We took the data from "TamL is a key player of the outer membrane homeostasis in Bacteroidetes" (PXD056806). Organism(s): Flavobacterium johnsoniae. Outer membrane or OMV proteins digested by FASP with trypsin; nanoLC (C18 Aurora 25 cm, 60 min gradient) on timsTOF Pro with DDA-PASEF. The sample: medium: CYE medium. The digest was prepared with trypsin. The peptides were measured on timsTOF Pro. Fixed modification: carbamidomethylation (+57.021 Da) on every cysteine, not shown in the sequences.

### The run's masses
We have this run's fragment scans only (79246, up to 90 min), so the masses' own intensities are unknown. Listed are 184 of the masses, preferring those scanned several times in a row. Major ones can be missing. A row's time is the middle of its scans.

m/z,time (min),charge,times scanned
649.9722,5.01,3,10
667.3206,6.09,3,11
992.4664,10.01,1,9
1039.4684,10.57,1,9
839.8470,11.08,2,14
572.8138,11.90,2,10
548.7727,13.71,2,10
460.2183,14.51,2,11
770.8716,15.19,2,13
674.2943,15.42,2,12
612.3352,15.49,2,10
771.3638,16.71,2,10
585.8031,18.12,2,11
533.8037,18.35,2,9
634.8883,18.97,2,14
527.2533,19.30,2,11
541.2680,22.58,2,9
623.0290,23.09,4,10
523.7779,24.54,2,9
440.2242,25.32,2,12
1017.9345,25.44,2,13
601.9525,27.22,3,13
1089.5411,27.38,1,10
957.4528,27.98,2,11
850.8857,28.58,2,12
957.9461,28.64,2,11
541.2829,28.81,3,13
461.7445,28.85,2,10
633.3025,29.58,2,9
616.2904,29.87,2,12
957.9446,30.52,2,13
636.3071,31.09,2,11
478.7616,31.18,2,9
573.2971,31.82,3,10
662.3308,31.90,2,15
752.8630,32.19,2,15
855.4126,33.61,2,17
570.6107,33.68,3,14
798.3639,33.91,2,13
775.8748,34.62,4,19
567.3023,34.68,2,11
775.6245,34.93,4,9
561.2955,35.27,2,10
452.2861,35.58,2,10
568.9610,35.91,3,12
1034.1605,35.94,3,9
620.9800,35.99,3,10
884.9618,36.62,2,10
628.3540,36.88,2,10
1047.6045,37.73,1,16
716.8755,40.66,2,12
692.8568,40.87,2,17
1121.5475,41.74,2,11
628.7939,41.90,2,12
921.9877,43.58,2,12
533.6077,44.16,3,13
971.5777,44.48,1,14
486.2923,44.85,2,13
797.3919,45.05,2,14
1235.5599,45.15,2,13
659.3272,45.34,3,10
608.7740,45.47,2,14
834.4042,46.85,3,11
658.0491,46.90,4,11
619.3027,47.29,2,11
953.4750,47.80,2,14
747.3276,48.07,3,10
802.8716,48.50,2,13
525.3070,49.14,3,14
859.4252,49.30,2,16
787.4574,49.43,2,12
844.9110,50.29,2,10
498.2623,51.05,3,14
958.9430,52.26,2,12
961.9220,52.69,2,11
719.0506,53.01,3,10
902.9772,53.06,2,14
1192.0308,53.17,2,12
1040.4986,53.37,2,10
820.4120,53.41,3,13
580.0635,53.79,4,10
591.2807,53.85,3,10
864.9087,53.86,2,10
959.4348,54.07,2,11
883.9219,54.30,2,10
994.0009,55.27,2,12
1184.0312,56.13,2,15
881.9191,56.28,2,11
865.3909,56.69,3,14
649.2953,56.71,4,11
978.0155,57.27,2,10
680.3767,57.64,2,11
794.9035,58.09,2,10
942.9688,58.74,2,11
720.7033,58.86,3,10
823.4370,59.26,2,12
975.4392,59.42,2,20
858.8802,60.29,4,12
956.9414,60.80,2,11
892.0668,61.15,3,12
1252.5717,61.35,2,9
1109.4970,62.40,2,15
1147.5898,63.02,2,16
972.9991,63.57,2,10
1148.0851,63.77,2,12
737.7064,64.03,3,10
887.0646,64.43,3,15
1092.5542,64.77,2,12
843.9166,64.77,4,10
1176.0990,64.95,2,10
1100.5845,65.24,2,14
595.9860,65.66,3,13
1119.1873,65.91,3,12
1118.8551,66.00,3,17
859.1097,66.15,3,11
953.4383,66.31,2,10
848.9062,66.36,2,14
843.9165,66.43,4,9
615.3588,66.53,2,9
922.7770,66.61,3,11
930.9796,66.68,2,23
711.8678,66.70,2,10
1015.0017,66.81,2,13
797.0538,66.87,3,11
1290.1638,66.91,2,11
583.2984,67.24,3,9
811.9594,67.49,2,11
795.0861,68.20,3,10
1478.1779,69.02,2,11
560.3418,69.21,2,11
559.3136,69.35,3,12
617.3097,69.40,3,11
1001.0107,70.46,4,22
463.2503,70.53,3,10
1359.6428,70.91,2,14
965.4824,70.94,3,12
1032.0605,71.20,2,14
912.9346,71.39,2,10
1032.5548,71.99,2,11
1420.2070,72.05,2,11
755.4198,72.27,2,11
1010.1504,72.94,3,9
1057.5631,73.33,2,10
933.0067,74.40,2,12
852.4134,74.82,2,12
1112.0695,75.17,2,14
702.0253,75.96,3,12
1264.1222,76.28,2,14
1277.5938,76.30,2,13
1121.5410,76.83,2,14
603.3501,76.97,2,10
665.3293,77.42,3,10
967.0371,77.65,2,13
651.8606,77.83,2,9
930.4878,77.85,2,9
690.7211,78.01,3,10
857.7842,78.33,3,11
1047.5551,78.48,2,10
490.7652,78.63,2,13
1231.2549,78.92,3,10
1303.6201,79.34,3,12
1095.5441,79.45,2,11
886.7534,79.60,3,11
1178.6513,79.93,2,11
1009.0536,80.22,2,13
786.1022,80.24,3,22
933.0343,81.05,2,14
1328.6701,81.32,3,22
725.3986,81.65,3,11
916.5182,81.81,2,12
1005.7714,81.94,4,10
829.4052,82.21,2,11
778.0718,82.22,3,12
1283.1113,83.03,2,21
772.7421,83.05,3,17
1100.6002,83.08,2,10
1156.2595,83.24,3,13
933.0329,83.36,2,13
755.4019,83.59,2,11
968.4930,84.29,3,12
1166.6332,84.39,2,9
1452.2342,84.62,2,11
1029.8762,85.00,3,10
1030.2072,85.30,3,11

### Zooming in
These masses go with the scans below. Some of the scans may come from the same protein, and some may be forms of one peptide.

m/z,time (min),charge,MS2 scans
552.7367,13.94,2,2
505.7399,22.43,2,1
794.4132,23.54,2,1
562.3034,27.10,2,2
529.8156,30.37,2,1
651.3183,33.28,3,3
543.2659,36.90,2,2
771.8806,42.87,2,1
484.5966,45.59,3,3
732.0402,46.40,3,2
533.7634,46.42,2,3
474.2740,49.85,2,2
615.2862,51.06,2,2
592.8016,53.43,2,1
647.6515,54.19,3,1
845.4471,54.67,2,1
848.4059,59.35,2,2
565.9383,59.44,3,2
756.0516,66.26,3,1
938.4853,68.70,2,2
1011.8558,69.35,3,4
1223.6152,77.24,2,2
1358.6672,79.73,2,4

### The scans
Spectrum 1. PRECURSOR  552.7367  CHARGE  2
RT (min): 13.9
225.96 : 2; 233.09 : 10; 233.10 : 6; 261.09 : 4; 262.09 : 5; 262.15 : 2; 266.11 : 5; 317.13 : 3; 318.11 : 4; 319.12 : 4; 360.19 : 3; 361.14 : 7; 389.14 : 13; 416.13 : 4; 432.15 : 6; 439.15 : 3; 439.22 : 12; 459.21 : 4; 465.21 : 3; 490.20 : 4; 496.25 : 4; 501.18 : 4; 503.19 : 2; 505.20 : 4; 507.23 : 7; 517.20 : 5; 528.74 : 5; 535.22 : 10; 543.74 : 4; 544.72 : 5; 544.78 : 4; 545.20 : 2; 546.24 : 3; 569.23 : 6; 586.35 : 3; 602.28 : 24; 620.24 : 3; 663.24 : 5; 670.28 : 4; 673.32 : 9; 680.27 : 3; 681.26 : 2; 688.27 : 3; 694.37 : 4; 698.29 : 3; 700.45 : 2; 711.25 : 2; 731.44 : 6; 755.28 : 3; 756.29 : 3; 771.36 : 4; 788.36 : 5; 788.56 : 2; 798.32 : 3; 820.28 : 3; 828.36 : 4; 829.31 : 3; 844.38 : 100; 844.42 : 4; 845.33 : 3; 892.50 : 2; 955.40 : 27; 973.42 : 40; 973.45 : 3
Explained peaks: {"y3 +YEK": 439.22, "y4 +Y": 602.28, "y5 +A": 673.32, "y7 +GN": 844.38, "y8 +E": 973.42, "b3 +MEG": 318.11, "b4 +N": 432.15, "b5 +A": 503.19, "b7 +YY": 829.31, "y8-H2O": 955.40, "a2": 233.10}
Top candidate: MEGNAYYEK (confident)

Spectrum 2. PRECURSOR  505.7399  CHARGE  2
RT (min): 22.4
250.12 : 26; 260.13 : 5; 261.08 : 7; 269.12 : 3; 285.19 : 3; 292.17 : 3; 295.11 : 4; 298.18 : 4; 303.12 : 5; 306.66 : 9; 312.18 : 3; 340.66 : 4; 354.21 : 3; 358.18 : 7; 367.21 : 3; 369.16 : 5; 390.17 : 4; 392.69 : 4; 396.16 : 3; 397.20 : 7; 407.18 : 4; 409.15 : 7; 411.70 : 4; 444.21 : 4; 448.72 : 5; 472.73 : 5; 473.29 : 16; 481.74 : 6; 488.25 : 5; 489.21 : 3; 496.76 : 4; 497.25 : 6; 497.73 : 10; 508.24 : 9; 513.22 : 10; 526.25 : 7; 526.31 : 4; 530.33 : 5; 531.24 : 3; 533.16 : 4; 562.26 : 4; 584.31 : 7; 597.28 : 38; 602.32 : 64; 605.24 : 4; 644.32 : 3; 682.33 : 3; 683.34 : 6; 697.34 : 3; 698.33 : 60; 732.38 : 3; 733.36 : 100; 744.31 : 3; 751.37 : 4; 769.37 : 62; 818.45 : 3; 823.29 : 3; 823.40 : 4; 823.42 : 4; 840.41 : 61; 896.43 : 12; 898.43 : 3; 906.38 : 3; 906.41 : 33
Explained peaks: {"y4": 473.29, "y5 +E": 602.32, "y6 +M": 733.36, "y7 +Y": 896.43, "y7^2": 448.72, "b3 +NYM": 409.15, "y5-H2O": 584.31, "a2": 250.12}
Top candidate: NYMEAVQR (confident)

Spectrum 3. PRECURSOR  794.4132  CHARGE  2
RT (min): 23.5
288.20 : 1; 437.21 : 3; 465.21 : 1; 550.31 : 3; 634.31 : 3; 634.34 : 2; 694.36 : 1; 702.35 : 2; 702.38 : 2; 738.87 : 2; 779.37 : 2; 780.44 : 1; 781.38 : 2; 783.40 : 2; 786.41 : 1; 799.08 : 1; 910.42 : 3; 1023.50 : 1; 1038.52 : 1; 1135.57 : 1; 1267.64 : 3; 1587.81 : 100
Explained peaks: {"y2 +IR": 288.20, "y6": 694.36, "y7 +S": 781.38, "y8 +E": 910.42, "y9 +K": 1038.52, "y12^2 +HDI": 702.35, "b4": 437.21, "b5 +I": 550.31, "parent": 1587.81}
Top candidate: IAHDIKESGAYDIR (probable)

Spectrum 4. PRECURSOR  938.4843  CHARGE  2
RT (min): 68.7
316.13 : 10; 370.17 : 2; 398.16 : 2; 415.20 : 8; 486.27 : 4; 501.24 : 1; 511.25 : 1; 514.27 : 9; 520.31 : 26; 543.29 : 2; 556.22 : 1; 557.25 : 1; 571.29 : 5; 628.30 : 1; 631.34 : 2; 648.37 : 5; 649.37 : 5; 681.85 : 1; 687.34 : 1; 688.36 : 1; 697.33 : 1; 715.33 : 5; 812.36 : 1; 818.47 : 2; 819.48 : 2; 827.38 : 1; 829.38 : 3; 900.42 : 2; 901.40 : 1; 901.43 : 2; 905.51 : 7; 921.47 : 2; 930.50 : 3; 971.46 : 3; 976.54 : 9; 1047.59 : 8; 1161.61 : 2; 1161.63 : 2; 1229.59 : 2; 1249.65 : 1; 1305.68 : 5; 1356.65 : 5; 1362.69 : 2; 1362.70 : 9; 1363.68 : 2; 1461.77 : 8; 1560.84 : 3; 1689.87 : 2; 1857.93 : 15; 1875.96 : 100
Explained peaks: {"y4": 520.31, "y5 +Q": 648.37, "y7 +GI": 818.47, "y8 +S": 905.51, "y9 +A": 976.54, "y10 +A": 1047.59, "y11 +N": 1161.63, "y13 +GS": 1305.68, "y14 +G": 1362.70, "y14^2": 681.85, "y15 +V": 1461.77, "y16 +V": 1560.84, "y17 +E": 1689.87, "b2 +WE": 316.13, "b3 +V": 415.20, "b4 +V": 514.27, "b5 +G": 571.29, "b6 +G": 628.30, "b7 +S": 715.33, "b8 +N": 829.38, "b9 +A": 900.42, "b10 +A": 971.46, "b14": 1356.65, "y5-NH3": 631.34, "b7-H2O": 697.33, "b8-NH3": 812.36, "a4": 486.27, "a5": 543.29, "a7": 687.34, "parent": 1875.96, "y7+i": 819.48, "b9+i": 901.43}
Top candidate: WEVVGGSNAASGIQPYLK (confident)

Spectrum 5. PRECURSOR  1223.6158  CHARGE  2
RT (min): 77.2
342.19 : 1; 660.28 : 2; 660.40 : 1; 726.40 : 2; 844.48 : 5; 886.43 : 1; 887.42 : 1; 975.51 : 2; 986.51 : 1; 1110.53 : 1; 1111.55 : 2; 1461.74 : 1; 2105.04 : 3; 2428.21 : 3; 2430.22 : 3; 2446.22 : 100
Explained peaks: -
Top candidate: no reliable match

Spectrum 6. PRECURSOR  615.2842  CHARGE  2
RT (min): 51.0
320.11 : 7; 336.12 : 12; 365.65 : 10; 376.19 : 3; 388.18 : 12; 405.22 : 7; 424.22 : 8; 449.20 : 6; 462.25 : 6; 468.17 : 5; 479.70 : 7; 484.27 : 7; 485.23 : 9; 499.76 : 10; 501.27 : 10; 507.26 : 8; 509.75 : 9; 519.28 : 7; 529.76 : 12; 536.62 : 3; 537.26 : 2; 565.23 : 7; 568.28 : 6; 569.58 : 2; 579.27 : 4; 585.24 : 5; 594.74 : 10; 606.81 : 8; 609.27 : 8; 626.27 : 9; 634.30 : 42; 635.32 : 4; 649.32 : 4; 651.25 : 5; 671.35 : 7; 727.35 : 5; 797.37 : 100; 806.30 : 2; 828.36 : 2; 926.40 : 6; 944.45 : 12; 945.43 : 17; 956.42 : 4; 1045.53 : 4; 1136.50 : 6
Explained peaks: {"y4": 462.25, "y5 +G": 519.28, "y6 +N[Deamidated]": 634.30, "y7 +Y": 797.37, "y8 +F": 944.45, "y5-H2O": 501.27, "DLF internal": 376.19, "LFY internal": 424.22}
Top candidate: GDLFYN[Deamidated]GDISK (confident)

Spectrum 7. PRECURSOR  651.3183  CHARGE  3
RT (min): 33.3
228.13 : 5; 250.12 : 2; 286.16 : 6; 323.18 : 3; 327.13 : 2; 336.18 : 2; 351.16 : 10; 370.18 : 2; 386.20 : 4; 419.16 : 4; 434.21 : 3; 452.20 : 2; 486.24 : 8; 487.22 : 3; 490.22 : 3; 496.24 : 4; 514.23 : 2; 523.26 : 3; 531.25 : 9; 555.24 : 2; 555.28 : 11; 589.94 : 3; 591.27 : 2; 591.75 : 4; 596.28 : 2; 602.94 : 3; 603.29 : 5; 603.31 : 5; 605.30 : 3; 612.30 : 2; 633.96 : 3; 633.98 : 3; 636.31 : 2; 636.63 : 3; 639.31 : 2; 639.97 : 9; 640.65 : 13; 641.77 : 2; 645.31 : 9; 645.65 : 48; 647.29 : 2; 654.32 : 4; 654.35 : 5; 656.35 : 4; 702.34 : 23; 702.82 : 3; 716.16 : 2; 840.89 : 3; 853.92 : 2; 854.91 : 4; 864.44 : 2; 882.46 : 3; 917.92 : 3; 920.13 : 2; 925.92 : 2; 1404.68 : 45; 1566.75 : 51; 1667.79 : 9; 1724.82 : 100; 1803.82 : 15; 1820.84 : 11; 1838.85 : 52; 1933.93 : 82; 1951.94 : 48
Explained peaks: {"y5": 555.28, "y6 +V": 654.35, "y8 +EV": 882.46, "y11^2 +HEG": 603.29, "y13^2 +PT": 702.34, "y14 +Y": 1566.75, "y15 +T": 1667.79, "y16 +G": 1724.82, "y17 +N": 1838.85, "b2 +LN": 228.13, "b4 +GT": 386.20, "y8-H2O": 864.44, "y16-H2O^2": 853.92, "y17-H2O": 1820.84, "b5-H2O": 531.25, "b8-NH3^2": 434.21, "b11-H2O^2": 591.27, "b11-NH3^2": 591.75, "parent-H2O^3": 645.31, "parent-NH3^3": 645.65, "parent": 1951.94}
Top candidate: LNGTYPTHEGEVVSYGTK (confident)

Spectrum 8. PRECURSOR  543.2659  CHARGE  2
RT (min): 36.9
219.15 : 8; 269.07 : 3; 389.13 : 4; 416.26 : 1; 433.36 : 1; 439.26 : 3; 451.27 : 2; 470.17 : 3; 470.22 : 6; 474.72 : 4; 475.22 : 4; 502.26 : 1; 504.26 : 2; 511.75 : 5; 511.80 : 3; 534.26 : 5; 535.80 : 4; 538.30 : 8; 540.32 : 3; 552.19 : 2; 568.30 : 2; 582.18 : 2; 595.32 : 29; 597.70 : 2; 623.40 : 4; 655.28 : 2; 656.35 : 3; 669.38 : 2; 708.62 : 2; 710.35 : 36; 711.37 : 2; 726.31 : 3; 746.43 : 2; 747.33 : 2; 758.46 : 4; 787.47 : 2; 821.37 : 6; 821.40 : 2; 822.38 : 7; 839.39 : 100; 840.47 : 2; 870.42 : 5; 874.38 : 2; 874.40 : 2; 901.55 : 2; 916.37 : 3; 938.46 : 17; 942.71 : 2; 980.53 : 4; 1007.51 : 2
Explained peaks: {"y3 +YLR": 451.27, "y4 +S": 538.30, "y5 +G": 595.32, "y6 +D": 710.35, "y7 +E": 839.39, "y8 +V": 938.46, "y7-H2O": 821.37, "a2": 219.15, "parent-H2O^2": 534.26, "EDGS internal": 389.13}
Top candidate: FVEDGSYLR (confident)

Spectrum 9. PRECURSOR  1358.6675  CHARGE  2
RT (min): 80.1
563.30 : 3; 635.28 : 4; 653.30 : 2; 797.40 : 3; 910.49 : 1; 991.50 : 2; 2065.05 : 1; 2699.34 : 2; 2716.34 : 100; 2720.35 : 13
Explained peaks: {"y5": 563.30, "y7 +AY": 797.40, "y8 +I": 910.49, "b6": 653.30, "b9 +PQL": 991.50, "b6-H2O": 635.28, "parent": 2716.34}
Top candidate: AVM[Oxidation]TSFPQLSTGDIDNIIAYTSEVK (possible)

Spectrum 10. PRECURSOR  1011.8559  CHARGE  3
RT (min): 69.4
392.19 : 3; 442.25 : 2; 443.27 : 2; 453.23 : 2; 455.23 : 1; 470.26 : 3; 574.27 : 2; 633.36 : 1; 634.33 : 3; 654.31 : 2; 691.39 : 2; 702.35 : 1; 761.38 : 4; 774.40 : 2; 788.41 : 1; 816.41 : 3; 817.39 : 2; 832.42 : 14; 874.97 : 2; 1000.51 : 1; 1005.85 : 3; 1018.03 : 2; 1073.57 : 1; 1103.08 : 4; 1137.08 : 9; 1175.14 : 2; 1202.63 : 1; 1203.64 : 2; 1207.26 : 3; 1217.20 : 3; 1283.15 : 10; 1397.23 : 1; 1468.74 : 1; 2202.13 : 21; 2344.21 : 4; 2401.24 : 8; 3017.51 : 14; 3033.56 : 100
Explained peaks: {"y15^2": 774.40, "y22": 2202.13, "y23^2 +A": 1137.08, "y24 +A": 2344.21, "y25 +G": 2401.24, "b4": 470.26, "b7 +YGA": 761.38, "b8 +A": 832.42, "b10 +PA": 1000.51, "b4-NH3": 453.23, "b15-H2O": 1468.74, "parent-H2O^3": 1005.85, "parent": 3033.56}
Top candidate: QLEVYGAAPASQASIDAYVNAKPLAAGTEK (possible)

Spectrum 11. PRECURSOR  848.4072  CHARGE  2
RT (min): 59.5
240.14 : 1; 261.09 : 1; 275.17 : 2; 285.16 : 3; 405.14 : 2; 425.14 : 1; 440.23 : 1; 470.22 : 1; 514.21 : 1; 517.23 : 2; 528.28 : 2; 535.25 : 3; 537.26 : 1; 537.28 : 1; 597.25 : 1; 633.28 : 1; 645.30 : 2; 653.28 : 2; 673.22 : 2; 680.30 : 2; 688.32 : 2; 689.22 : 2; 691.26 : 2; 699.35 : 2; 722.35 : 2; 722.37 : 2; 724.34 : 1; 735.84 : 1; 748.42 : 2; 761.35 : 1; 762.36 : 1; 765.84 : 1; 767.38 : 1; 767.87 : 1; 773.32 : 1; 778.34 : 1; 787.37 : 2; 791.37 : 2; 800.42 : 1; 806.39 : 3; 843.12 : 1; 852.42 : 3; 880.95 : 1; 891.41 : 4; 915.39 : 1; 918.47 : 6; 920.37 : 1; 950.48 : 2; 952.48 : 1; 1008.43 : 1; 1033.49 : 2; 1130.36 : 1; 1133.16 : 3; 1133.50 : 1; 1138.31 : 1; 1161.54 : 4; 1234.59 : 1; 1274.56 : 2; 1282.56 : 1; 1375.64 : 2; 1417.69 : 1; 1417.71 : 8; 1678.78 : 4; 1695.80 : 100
Explained peaks: {"y4": 528.28, "y7 +IYN": 918.47, "y8 +D": 1033.49, "y9 +Q": 1161.54, "y10^2 +Q": 645.30, "y11 +K": 1417.71, "b4": 535.25, "b6 +QD": 778.34, "b7 +I": 891.41, "y6-H2O": 787.37, "b2-H2O": 261.09, "b4-H2O": 517.23, "parent": 1695.80}
Top candidate: YDKQQDIYNSFFK (confident)

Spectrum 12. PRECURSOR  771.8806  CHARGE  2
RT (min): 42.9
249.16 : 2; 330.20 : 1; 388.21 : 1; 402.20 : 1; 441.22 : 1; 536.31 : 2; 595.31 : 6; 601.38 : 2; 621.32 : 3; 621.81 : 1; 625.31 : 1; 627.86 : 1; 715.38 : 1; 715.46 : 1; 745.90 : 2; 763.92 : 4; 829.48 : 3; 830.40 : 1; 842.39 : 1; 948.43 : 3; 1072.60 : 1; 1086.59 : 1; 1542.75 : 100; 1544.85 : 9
Explained peaks: {"y5": 595.31, "y10^2": 621.32, "b8": 948.43, "b4-NH3": 441.22, "parent": 1542.75}
Top candidate: VSDRFVEDGSYLR (possible)

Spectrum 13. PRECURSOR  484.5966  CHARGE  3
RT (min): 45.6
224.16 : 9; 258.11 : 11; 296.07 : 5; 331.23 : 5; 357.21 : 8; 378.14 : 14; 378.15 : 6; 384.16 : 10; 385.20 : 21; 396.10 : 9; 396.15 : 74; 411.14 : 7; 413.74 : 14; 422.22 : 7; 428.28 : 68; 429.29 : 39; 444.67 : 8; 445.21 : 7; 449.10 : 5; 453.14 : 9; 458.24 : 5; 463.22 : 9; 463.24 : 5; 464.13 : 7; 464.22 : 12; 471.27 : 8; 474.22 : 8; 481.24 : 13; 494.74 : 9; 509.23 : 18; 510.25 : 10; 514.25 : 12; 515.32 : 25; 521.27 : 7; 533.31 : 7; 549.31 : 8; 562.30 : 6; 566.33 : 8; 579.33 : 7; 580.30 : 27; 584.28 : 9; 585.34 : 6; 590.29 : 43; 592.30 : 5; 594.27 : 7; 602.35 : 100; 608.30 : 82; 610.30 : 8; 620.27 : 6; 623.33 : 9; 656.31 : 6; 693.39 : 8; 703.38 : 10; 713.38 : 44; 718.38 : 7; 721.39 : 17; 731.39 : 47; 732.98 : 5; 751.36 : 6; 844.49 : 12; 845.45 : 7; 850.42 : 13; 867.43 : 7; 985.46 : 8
Explained peaks: {"y3 +LAK": 331.23, "y4 +P": 428.28, "y5 +S": 515.32, "y6 +S": 602.35, "y7 +E": 731.39, "y8 +L": 844.49, "b3 +EEH": 396.15, "b4 +I": 509.23, "b5 +V": 608.30, "b6 +L": 721.39, "b7 +E": 850.42, "y7-H2O": 713.38, "y8-H2O^2": 413.74, "b3-H2O": 378.14, "b5-H2O": 590.29, "b6-H2O": 703.38, "a4": 481.24, "a5": 580.30, "a6": 693.39, "SSPL internal": 385.20}
Top candidate: EEHIVLESSPLAK (confident)

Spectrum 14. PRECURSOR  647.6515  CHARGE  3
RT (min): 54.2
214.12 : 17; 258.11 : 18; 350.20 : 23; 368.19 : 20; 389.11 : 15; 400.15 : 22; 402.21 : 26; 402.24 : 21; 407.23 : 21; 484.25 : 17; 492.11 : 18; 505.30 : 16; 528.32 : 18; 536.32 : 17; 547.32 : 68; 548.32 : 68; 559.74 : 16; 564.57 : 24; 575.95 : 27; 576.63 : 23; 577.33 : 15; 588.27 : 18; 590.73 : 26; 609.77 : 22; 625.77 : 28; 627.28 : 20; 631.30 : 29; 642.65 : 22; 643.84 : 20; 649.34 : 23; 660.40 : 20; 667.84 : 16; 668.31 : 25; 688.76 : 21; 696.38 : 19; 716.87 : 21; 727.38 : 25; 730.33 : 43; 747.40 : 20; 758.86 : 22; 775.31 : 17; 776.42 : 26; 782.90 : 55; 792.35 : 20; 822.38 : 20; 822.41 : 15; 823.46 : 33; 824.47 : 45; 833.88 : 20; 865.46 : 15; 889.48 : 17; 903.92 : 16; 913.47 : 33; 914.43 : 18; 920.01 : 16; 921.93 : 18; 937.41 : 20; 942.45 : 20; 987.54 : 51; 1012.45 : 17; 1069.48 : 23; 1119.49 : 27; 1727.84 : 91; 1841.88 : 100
Explained peaks: {"y5": 547.32, "y6 +I": 660.40, "y7 +Y": 823.46, "y11^2": 643.84, "y13^2 +DY": 782.90, "y14 +Y": 1727.84, "y15 +N": 1841.88, "b2 +VN": 214.12, "b9^2": 559.74, "y10-H2O^2": 577.33, "y12-NH3^2": 716.87, "b8-H2O": 937.41}
Top candidate: VNYDYDGKYYITGTIR (probable)

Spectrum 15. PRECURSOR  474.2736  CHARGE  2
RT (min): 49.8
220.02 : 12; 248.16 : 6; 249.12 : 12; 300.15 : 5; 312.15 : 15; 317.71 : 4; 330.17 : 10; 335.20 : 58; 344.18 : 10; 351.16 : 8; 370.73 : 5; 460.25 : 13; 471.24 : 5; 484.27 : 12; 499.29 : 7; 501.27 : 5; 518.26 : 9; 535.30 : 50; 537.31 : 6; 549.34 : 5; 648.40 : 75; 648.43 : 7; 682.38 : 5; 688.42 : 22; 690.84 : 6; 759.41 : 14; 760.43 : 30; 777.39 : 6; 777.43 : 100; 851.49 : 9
Explained peaks: {"y2 +TK": 248.16, "y3 +S": 335.20, "y5 +SL": 535.30, "y6 +L": 648.40, "y7 +E": 777.43, "b3 +GIE": 300.15, "y7-H2O": 759.41, "b7-H2O": 682.38, "ELS-H2O internal": 312.15, "ELS internal": 330.17}
Top candidate: GIELSLSTK (confident)

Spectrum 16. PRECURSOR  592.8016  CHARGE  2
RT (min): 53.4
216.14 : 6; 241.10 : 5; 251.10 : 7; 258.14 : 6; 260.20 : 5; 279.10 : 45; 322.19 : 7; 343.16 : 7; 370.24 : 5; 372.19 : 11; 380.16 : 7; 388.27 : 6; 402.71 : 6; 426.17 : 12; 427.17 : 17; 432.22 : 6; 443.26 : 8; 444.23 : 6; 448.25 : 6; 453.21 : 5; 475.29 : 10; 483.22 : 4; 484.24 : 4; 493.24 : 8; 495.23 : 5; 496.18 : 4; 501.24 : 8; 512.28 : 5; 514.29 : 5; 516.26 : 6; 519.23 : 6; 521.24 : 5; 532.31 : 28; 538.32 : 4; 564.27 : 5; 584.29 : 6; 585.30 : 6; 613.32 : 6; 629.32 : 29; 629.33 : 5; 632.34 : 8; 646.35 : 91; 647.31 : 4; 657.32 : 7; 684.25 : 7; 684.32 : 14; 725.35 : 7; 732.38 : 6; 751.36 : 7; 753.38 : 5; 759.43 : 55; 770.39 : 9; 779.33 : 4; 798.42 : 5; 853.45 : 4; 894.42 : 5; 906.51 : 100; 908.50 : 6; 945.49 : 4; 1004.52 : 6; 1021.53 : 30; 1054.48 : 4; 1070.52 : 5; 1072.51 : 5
Explained peaks: {"y4": 475.29, "y5 +G": 532.31, "y6 +N": 646.35, "y7 +L": 759.43, "y8 +F": 906.51, "y9 +D": 1021.53, "b2 +YD": 279.10, "b3 +F": 426.17, "y2-NH3": 258.14, "y5-H2O": 514.29, "y6-NH3": 629.33, "y9-NH3": 1004.52, "b4-H2O": 521.24, "b7-H2O": 779.33, "a2": 251.10, "parent-NH3^2": 584.29, "LNGS internal": 372.19}
Top candidate: YDFLNGSIQK (confident)

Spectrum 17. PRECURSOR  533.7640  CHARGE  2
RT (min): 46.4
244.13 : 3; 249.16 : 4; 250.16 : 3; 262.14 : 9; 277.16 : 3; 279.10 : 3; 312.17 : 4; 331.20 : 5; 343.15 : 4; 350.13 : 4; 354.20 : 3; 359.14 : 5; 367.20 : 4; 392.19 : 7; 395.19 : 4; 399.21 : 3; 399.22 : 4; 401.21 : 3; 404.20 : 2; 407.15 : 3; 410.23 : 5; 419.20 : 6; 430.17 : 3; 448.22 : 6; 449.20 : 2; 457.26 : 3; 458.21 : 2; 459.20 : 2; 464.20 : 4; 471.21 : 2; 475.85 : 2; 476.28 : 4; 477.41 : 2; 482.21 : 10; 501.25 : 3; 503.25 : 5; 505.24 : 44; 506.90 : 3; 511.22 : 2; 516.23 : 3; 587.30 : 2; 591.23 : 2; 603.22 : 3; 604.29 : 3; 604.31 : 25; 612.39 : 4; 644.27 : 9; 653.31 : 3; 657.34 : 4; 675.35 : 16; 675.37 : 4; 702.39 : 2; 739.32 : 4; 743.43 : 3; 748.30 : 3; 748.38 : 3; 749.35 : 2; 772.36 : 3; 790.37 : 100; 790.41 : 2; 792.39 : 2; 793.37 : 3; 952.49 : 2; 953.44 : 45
Explained peaks: {"y2 +DK": 262.14, "y3 +W": 448.22, "y4 +G": 505.24, "y5 +V": 604.31, "y6 +A": 675.35, "y7 +D": 790.37, "y8 +Y": 953.44, "b3 +LYD": 392.19, "y2-H2O": 244.13, "y6-H2O": 657.34, "y7-H2O": 772.36, "a2": 249.16, "YD internal": 279.10, "YDA internal": 350.13, "GWD internal": 359.14, "YDAV internal": 449.20}
Top candidate: LYDAVGWDK (confident)

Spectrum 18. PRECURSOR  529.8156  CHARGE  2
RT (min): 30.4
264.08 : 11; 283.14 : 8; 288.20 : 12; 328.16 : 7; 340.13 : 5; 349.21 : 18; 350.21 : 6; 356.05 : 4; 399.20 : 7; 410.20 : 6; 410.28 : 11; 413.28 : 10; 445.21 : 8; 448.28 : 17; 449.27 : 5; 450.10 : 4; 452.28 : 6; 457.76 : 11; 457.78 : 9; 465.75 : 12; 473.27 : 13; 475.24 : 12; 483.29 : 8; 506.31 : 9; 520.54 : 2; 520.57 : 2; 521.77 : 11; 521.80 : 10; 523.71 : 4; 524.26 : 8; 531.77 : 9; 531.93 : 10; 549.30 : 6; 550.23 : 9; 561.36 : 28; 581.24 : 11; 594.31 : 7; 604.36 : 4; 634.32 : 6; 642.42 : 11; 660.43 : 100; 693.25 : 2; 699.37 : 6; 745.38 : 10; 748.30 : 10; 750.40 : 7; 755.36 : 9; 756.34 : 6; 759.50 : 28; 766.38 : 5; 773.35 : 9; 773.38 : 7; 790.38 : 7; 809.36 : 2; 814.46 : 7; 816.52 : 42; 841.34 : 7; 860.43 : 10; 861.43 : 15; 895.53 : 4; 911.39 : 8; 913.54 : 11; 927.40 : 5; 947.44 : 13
Explained peaks: {"y3 +TTK": 349.21, "y4 +V": 448.28, "y5 +I": 561.36, "y6 +V": 660.43, "y7 +V": 759.50, "y8 +G": 816.52, "b5": 399.20, "y6-H2O": 642.42, "y9-NH3": 913.54, "b7-NH3": 594.31, "VIVT internal": 413.28}
Top candidate: GANGVVIVTTK (confident)

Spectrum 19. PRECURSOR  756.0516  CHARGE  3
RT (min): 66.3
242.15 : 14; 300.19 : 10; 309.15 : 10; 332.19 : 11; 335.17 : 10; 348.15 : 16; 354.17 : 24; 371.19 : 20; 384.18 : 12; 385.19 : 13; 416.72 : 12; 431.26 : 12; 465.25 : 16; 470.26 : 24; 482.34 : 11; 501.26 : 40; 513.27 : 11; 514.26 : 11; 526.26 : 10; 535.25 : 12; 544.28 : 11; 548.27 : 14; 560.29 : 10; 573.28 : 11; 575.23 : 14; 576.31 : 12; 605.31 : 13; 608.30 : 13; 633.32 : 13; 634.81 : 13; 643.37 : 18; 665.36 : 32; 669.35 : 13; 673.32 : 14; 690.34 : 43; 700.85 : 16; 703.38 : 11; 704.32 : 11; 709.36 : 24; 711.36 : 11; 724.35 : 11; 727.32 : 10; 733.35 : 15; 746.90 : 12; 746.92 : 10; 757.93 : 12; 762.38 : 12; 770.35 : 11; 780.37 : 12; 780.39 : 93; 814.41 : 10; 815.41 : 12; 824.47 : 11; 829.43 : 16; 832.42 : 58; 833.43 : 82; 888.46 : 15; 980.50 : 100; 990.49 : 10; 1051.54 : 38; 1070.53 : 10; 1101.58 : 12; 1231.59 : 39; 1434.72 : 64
Explained peaks: {"y3 +NAK": 332.19, "y4 +V": 431.26, "y6 +AY": 665.36, "y7 +D": 780.39, "y9 +SI": 980.50, "y10 +A": 1051.54, "y14": 1434.72, "b2 +QL": 242.15, "b3 +E": 371.19, "b4 +V": 470.26, "b5 +Y": 633.32, "b6 +G": 690.34, "b8 +AA": 832.42, "y7-H2O": 762.38, "b3-NH3": 354.17, "b6-NH3": 673.32, "b8-H2O": 814.41, "PASQ internal": 384.18}
Top candidate: QLEVYGAAPASQASIDAYVNAK (confident)

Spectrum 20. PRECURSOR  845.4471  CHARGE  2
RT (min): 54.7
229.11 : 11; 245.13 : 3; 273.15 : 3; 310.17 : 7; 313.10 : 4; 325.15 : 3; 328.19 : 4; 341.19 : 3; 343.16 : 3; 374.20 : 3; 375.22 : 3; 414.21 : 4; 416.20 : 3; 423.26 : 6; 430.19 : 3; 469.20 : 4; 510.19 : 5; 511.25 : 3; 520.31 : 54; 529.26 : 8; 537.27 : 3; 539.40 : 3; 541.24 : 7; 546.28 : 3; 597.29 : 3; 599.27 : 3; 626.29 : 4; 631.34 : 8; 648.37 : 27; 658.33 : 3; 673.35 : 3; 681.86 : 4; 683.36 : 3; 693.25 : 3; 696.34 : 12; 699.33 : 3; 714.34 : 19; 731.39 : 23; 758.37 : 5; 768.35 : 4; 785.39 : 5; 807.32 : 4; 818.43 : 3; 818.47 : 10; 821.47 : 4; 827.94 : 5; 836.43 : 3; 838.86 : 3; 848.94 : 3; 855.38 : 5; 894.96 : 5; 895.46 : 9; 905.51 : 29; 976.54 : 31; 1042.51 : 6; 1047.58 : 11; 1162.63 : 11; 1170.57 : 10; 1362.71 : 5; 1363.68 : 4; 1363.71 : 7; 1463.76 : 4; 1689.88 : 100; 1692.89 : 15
Relative to scan 4, this peptide measures about 186.07 Da lighter. The peaks in common include that scan's y4, y5, y7, y8, y9, y10, y14 and y14^2. Moved by the same mass: scan 4's b4 to 328.19 (b3 here), b7 to 529.26 (b6 here), b9 to 714.34 (b8 here), b10 to 785.39 (b9 here), b14 to 1170.57 (b13 here).
Explained peaks: {"y3 +YLK": 423.26, "y4 +P": 520.31, "y5 +Q": 648.37, "y7 +GI": 818.47, "y8 +S": 905.51, "y9 +A": 976.54, "y10 +A": 1047.58, "y14": 1362.71, "y14^2": 681.86, "y15^2 +V": 731.39, "b3 +EVV": 328.19, "b6 +GGS": 529.26, "b8 +NA": 714.34, "b9 +A": 785.39, "b12 +SGI": 1042.51, "b13 +Q": 1170.57, "y5-NH3": 631.34, "y14-NH3^2": 673.35, "b3-H2O": 310.17, "b6-H2O": 511.25, "b7-NH3": 626.29, "b8-H2O": 696.34, "b9-NH3": 768.35, "b10-NH3": 855.38, "parent-H2O^2": 836.43, "parent": 1689.88, "PYL internal": 374.20, "y14+i": 1363.71}
Top candidate: EVVGGSNAASGIQPYLK (confident)

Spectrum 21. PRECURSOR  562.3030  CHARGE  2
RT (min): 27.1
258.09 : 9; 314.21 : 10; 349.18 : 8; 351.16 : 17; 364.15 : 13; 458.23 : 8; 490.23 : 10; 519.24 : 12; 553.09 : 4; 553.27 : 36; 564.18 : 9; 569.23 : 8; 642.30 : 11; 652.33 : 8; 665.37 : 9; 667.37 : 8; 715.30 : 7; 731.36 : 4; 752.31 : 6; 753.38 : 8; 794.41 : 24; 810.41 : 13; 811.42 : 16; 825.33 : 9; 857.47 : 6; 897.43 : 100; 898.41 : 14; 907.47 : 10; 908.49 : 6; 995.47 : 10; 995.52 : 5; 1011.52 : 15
Explained peaks: {"y4": 553.27, "y5 +V": 652.33, "y6 +T": 753.38, "y7 +G": 810.41, "y8 +S": 897.43, "b3 +ILS": 314.21}
Top candidate: ILSGTVYNEK (confident)

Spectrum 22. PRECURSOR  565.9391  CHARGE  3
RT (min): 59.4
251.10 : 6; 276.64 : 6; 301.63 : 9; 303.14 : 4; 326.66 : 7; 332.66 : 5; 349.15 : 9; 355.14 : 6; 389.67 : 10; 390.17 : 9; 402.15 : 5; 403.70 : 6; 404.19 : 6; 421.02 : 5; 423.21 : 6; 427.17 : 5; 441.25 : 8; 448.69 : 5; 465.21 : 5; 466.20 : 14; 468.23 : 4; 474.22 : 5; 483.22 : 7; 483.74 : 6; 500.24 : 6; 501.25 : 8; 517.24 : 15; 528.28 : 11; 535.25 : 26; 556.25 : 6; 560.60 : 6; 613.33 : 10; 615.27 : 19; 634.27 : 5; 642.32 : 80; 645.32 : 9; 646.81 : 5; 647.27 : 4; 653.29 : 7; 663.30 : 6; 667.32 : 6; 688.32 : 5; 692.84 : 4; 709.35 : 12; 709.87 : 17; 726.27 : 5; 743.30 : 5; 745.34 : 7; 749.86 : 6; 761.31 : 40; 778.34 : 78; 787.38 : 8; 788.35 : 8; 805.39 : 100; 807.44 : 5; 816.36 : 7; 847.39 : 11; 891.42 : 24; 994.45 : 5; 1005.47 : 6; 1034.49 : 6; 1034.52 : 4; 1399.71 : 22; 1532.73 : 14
Same neutral mass as scan 11, in a different charge state and at about the same time. The peaks in common include scan 11's b4, b6, b7, y4 and y10^2.
Explained peaks: {"y3 +FFK": 441.25, "y4 +S": 528.28, "y5 +N": 642.32, "y6 +Y": 805.39, "y10^2": 645.32, "y11^2 +K": 709.35, "y12 +D": 1532.73, "b4": 535.25, "b5 +Q": 663.30, "b6 +D": 778.34, "b6^2": 389.67, "b7 +I": 891.42, "y6-H2O": 787.38, "y6-NH3": 788.35, "y11-H2O": 1399.71, "b3-NH3": 390.17, "b4-H2O": 517.24, "b6-NH3": 761.31, "a2": 251.10, "NSF internal": 349.15, "DKQQ internal": 500.24}
Top candidate: YDKQQDIYNSFFK (confident)

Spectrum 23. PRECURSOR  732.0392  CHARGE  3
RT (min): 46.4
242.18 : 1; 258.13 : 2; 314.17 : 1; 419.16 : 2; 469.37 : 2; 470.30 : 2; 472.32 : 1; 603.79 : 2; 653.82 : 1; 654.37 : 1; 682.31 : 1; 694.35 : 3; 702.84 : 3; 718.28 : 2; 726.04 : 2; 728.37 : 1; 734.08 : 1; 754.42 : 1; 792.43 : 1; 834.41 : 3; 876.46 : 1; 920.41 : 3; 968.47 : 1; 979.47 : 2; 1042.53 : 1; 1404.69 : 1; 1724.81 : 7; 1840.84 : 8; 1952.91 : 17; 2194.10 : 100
Explained peaks: {"y12^2": 653.82, "y15^2 +TYP": 834.41, "y16 +G": 1724.81, "y17^2 +N[Deamidated]": 920.41, "y18 +L": 1952.91, "y19^3 +K": 694.35, "b2 +LK": 242.18, "b4 +LN[Deamidated]": 470.30, "y18-NH3^2": 968.47, "parent-H2O^3": 726.04, "parent": 2194.10}
Top candidate: LKLN[Deamidated]GTYPTHEGEVVSYGTK (likely)

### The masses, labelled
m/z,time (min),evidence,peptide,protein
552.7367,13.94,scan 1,MEGNAYYEK,Quinol:cytochrome c oxidoreductase pentaheme cytochrome subunit (A0A1M6RBX4)
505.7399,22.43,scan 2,NYMEAVQR,Starch-binding associating with outer membrane (A0A1M5IBU1)
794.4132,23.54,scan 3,IAHDIKESGAYDIR,"TonB-linked outer membrane protein, SusC/RagA family (A0A1M5W982)"
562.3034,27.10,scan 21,ILSGTVYNEK,"TonB-linked outer membrane protein, SusC/RagA family (A0A1M5W982)"
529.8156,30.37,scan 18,GANGVVIVTTK,"TonB-linked outer membrane protein, SusC/RagA family (A0A1M5W982)"
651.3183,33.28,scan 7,LNGTYPTHEGEVVSYGTK,Probable membrane transporter protein (A0A1M5MQH4)
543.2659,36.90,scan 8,FVEDGSYLR,"TonB-linked outer membrane protein, SusC/RagA family (A0A1M5W982)"
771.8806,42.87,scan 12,VSDRFVEDGSYLR (uncertain),"TonB-linked outer membrane protein, SusC/RagA family (A0A1M5W982), if the peptide is right"
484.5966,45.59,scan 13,EEHIVLESSPLAK,Probable membrane transporter protein (A0A1M5MQH4)
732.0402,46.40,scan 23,LKLN[Deamidated]GTYPTHEGEVVSYGTK (uncertain),"Probable membrane transporter protein (A0A1M5MQH4), if the peptide is right"
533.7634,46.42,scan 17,LYDAVGWDK,Quinol:cytochrome c oxidoreductase pentaheme cytochrome subunit (A0A1M6RBX4)
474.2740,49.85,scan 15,GIELSLSTK,"TonB-linked outer membrane protein, SusC/RagA family (A0A1M5W982)"
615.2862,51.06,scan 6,GDLFYN[Deamidated]GDISK,Starch-binding associating with outer membrane (A0A1M5IBU1)
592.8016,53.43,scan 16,YDFLNGSIQK,"TonB-linked outer membrane protein, SusC/RagA family (A0A1M5W982)"
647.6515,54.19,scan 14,VNYDYDGKYYITGTIR,"TonB-linked outer membrane protein, SusC/RagA family (A0A1M5W982)"
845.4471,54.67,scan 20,EVVGGSNAASGIQPYLK,Starch-binding associating with outer membrane (A0A1M5IBU1)
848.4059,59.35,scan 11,YDKQQDIYNSFFK,Starch-binding associating with outer membrane (A0A1M5IBU1)
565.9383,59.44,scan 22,YDKQQDIYNSFFK,Starch-binding associating with outer membrane (A0A1M5IBU1)
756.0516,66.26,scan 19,QLEVYGAAPASQASIDAYVNAK,Starch-binding associating with outer membrane (A0A1M5IBU1)
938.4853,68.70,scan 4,WEVVGGSNAASGIQPYLK,Starch-binding associating with outer membrane (A0A1M5IBU1)
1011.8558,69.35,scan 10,QLEVYGAAPASQASIDAYVNAKPLAAGTEK (uncertain),"Starch-binding associating with outer membrane (A0A1M5IBU1), if the peptide is right"
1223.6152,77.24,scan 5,no label,-
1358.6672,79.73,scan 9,AVM[Oxidation]TSFPQLSTGDIDNIIAYTSEVK (uncertain),"Quinol:cytochrome c oxidoreductase pentaheme cytochrome subunit (A0A1M6RBX4), if the peptide is right"

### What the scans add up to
- Scans 1 and 17: 2 peptides of Quinol:cytochrome c oxidoreductase pentaheme cytochrome subunit (SAMN05444388_101281, A0A1M6RBX4). These scans cover residues 325-333 and 407-415 of its 444 residues. Scan 9 may belong here too.
- Scans 2, 4, 6, 11, 19, 20 and 22: 6 peptides of Starch-binding associating with outer membrane (SAMN05444388_10230, A0A1M5IBU1). These scans cover residues 161-173, 191-201, 330-347, 392-413 and 482-489 of its 505 residues. Scan 10 may belong here too.
- Scans 3, 8, 14, 15, 16, 18 and 21: 7 peptides of TonB-linked outer membrane protein, SusC/RagA family (SAMN05444388_1266, A0A1M5W982). These scans cover residues 51-60, 241-251, 384-397, 535-544, 578-593, 745-753 and 947-955 of its 1023 residues. Scan 12 may belong here too.
- Scans 7 and 13: 2 peptides of Probable membrane transporter protein (SAMN05444388_104268, A0A1M5MQH4). These scans cover residues 123-135 and 139-156 of its 278 residues. Scan 23 may belong here too.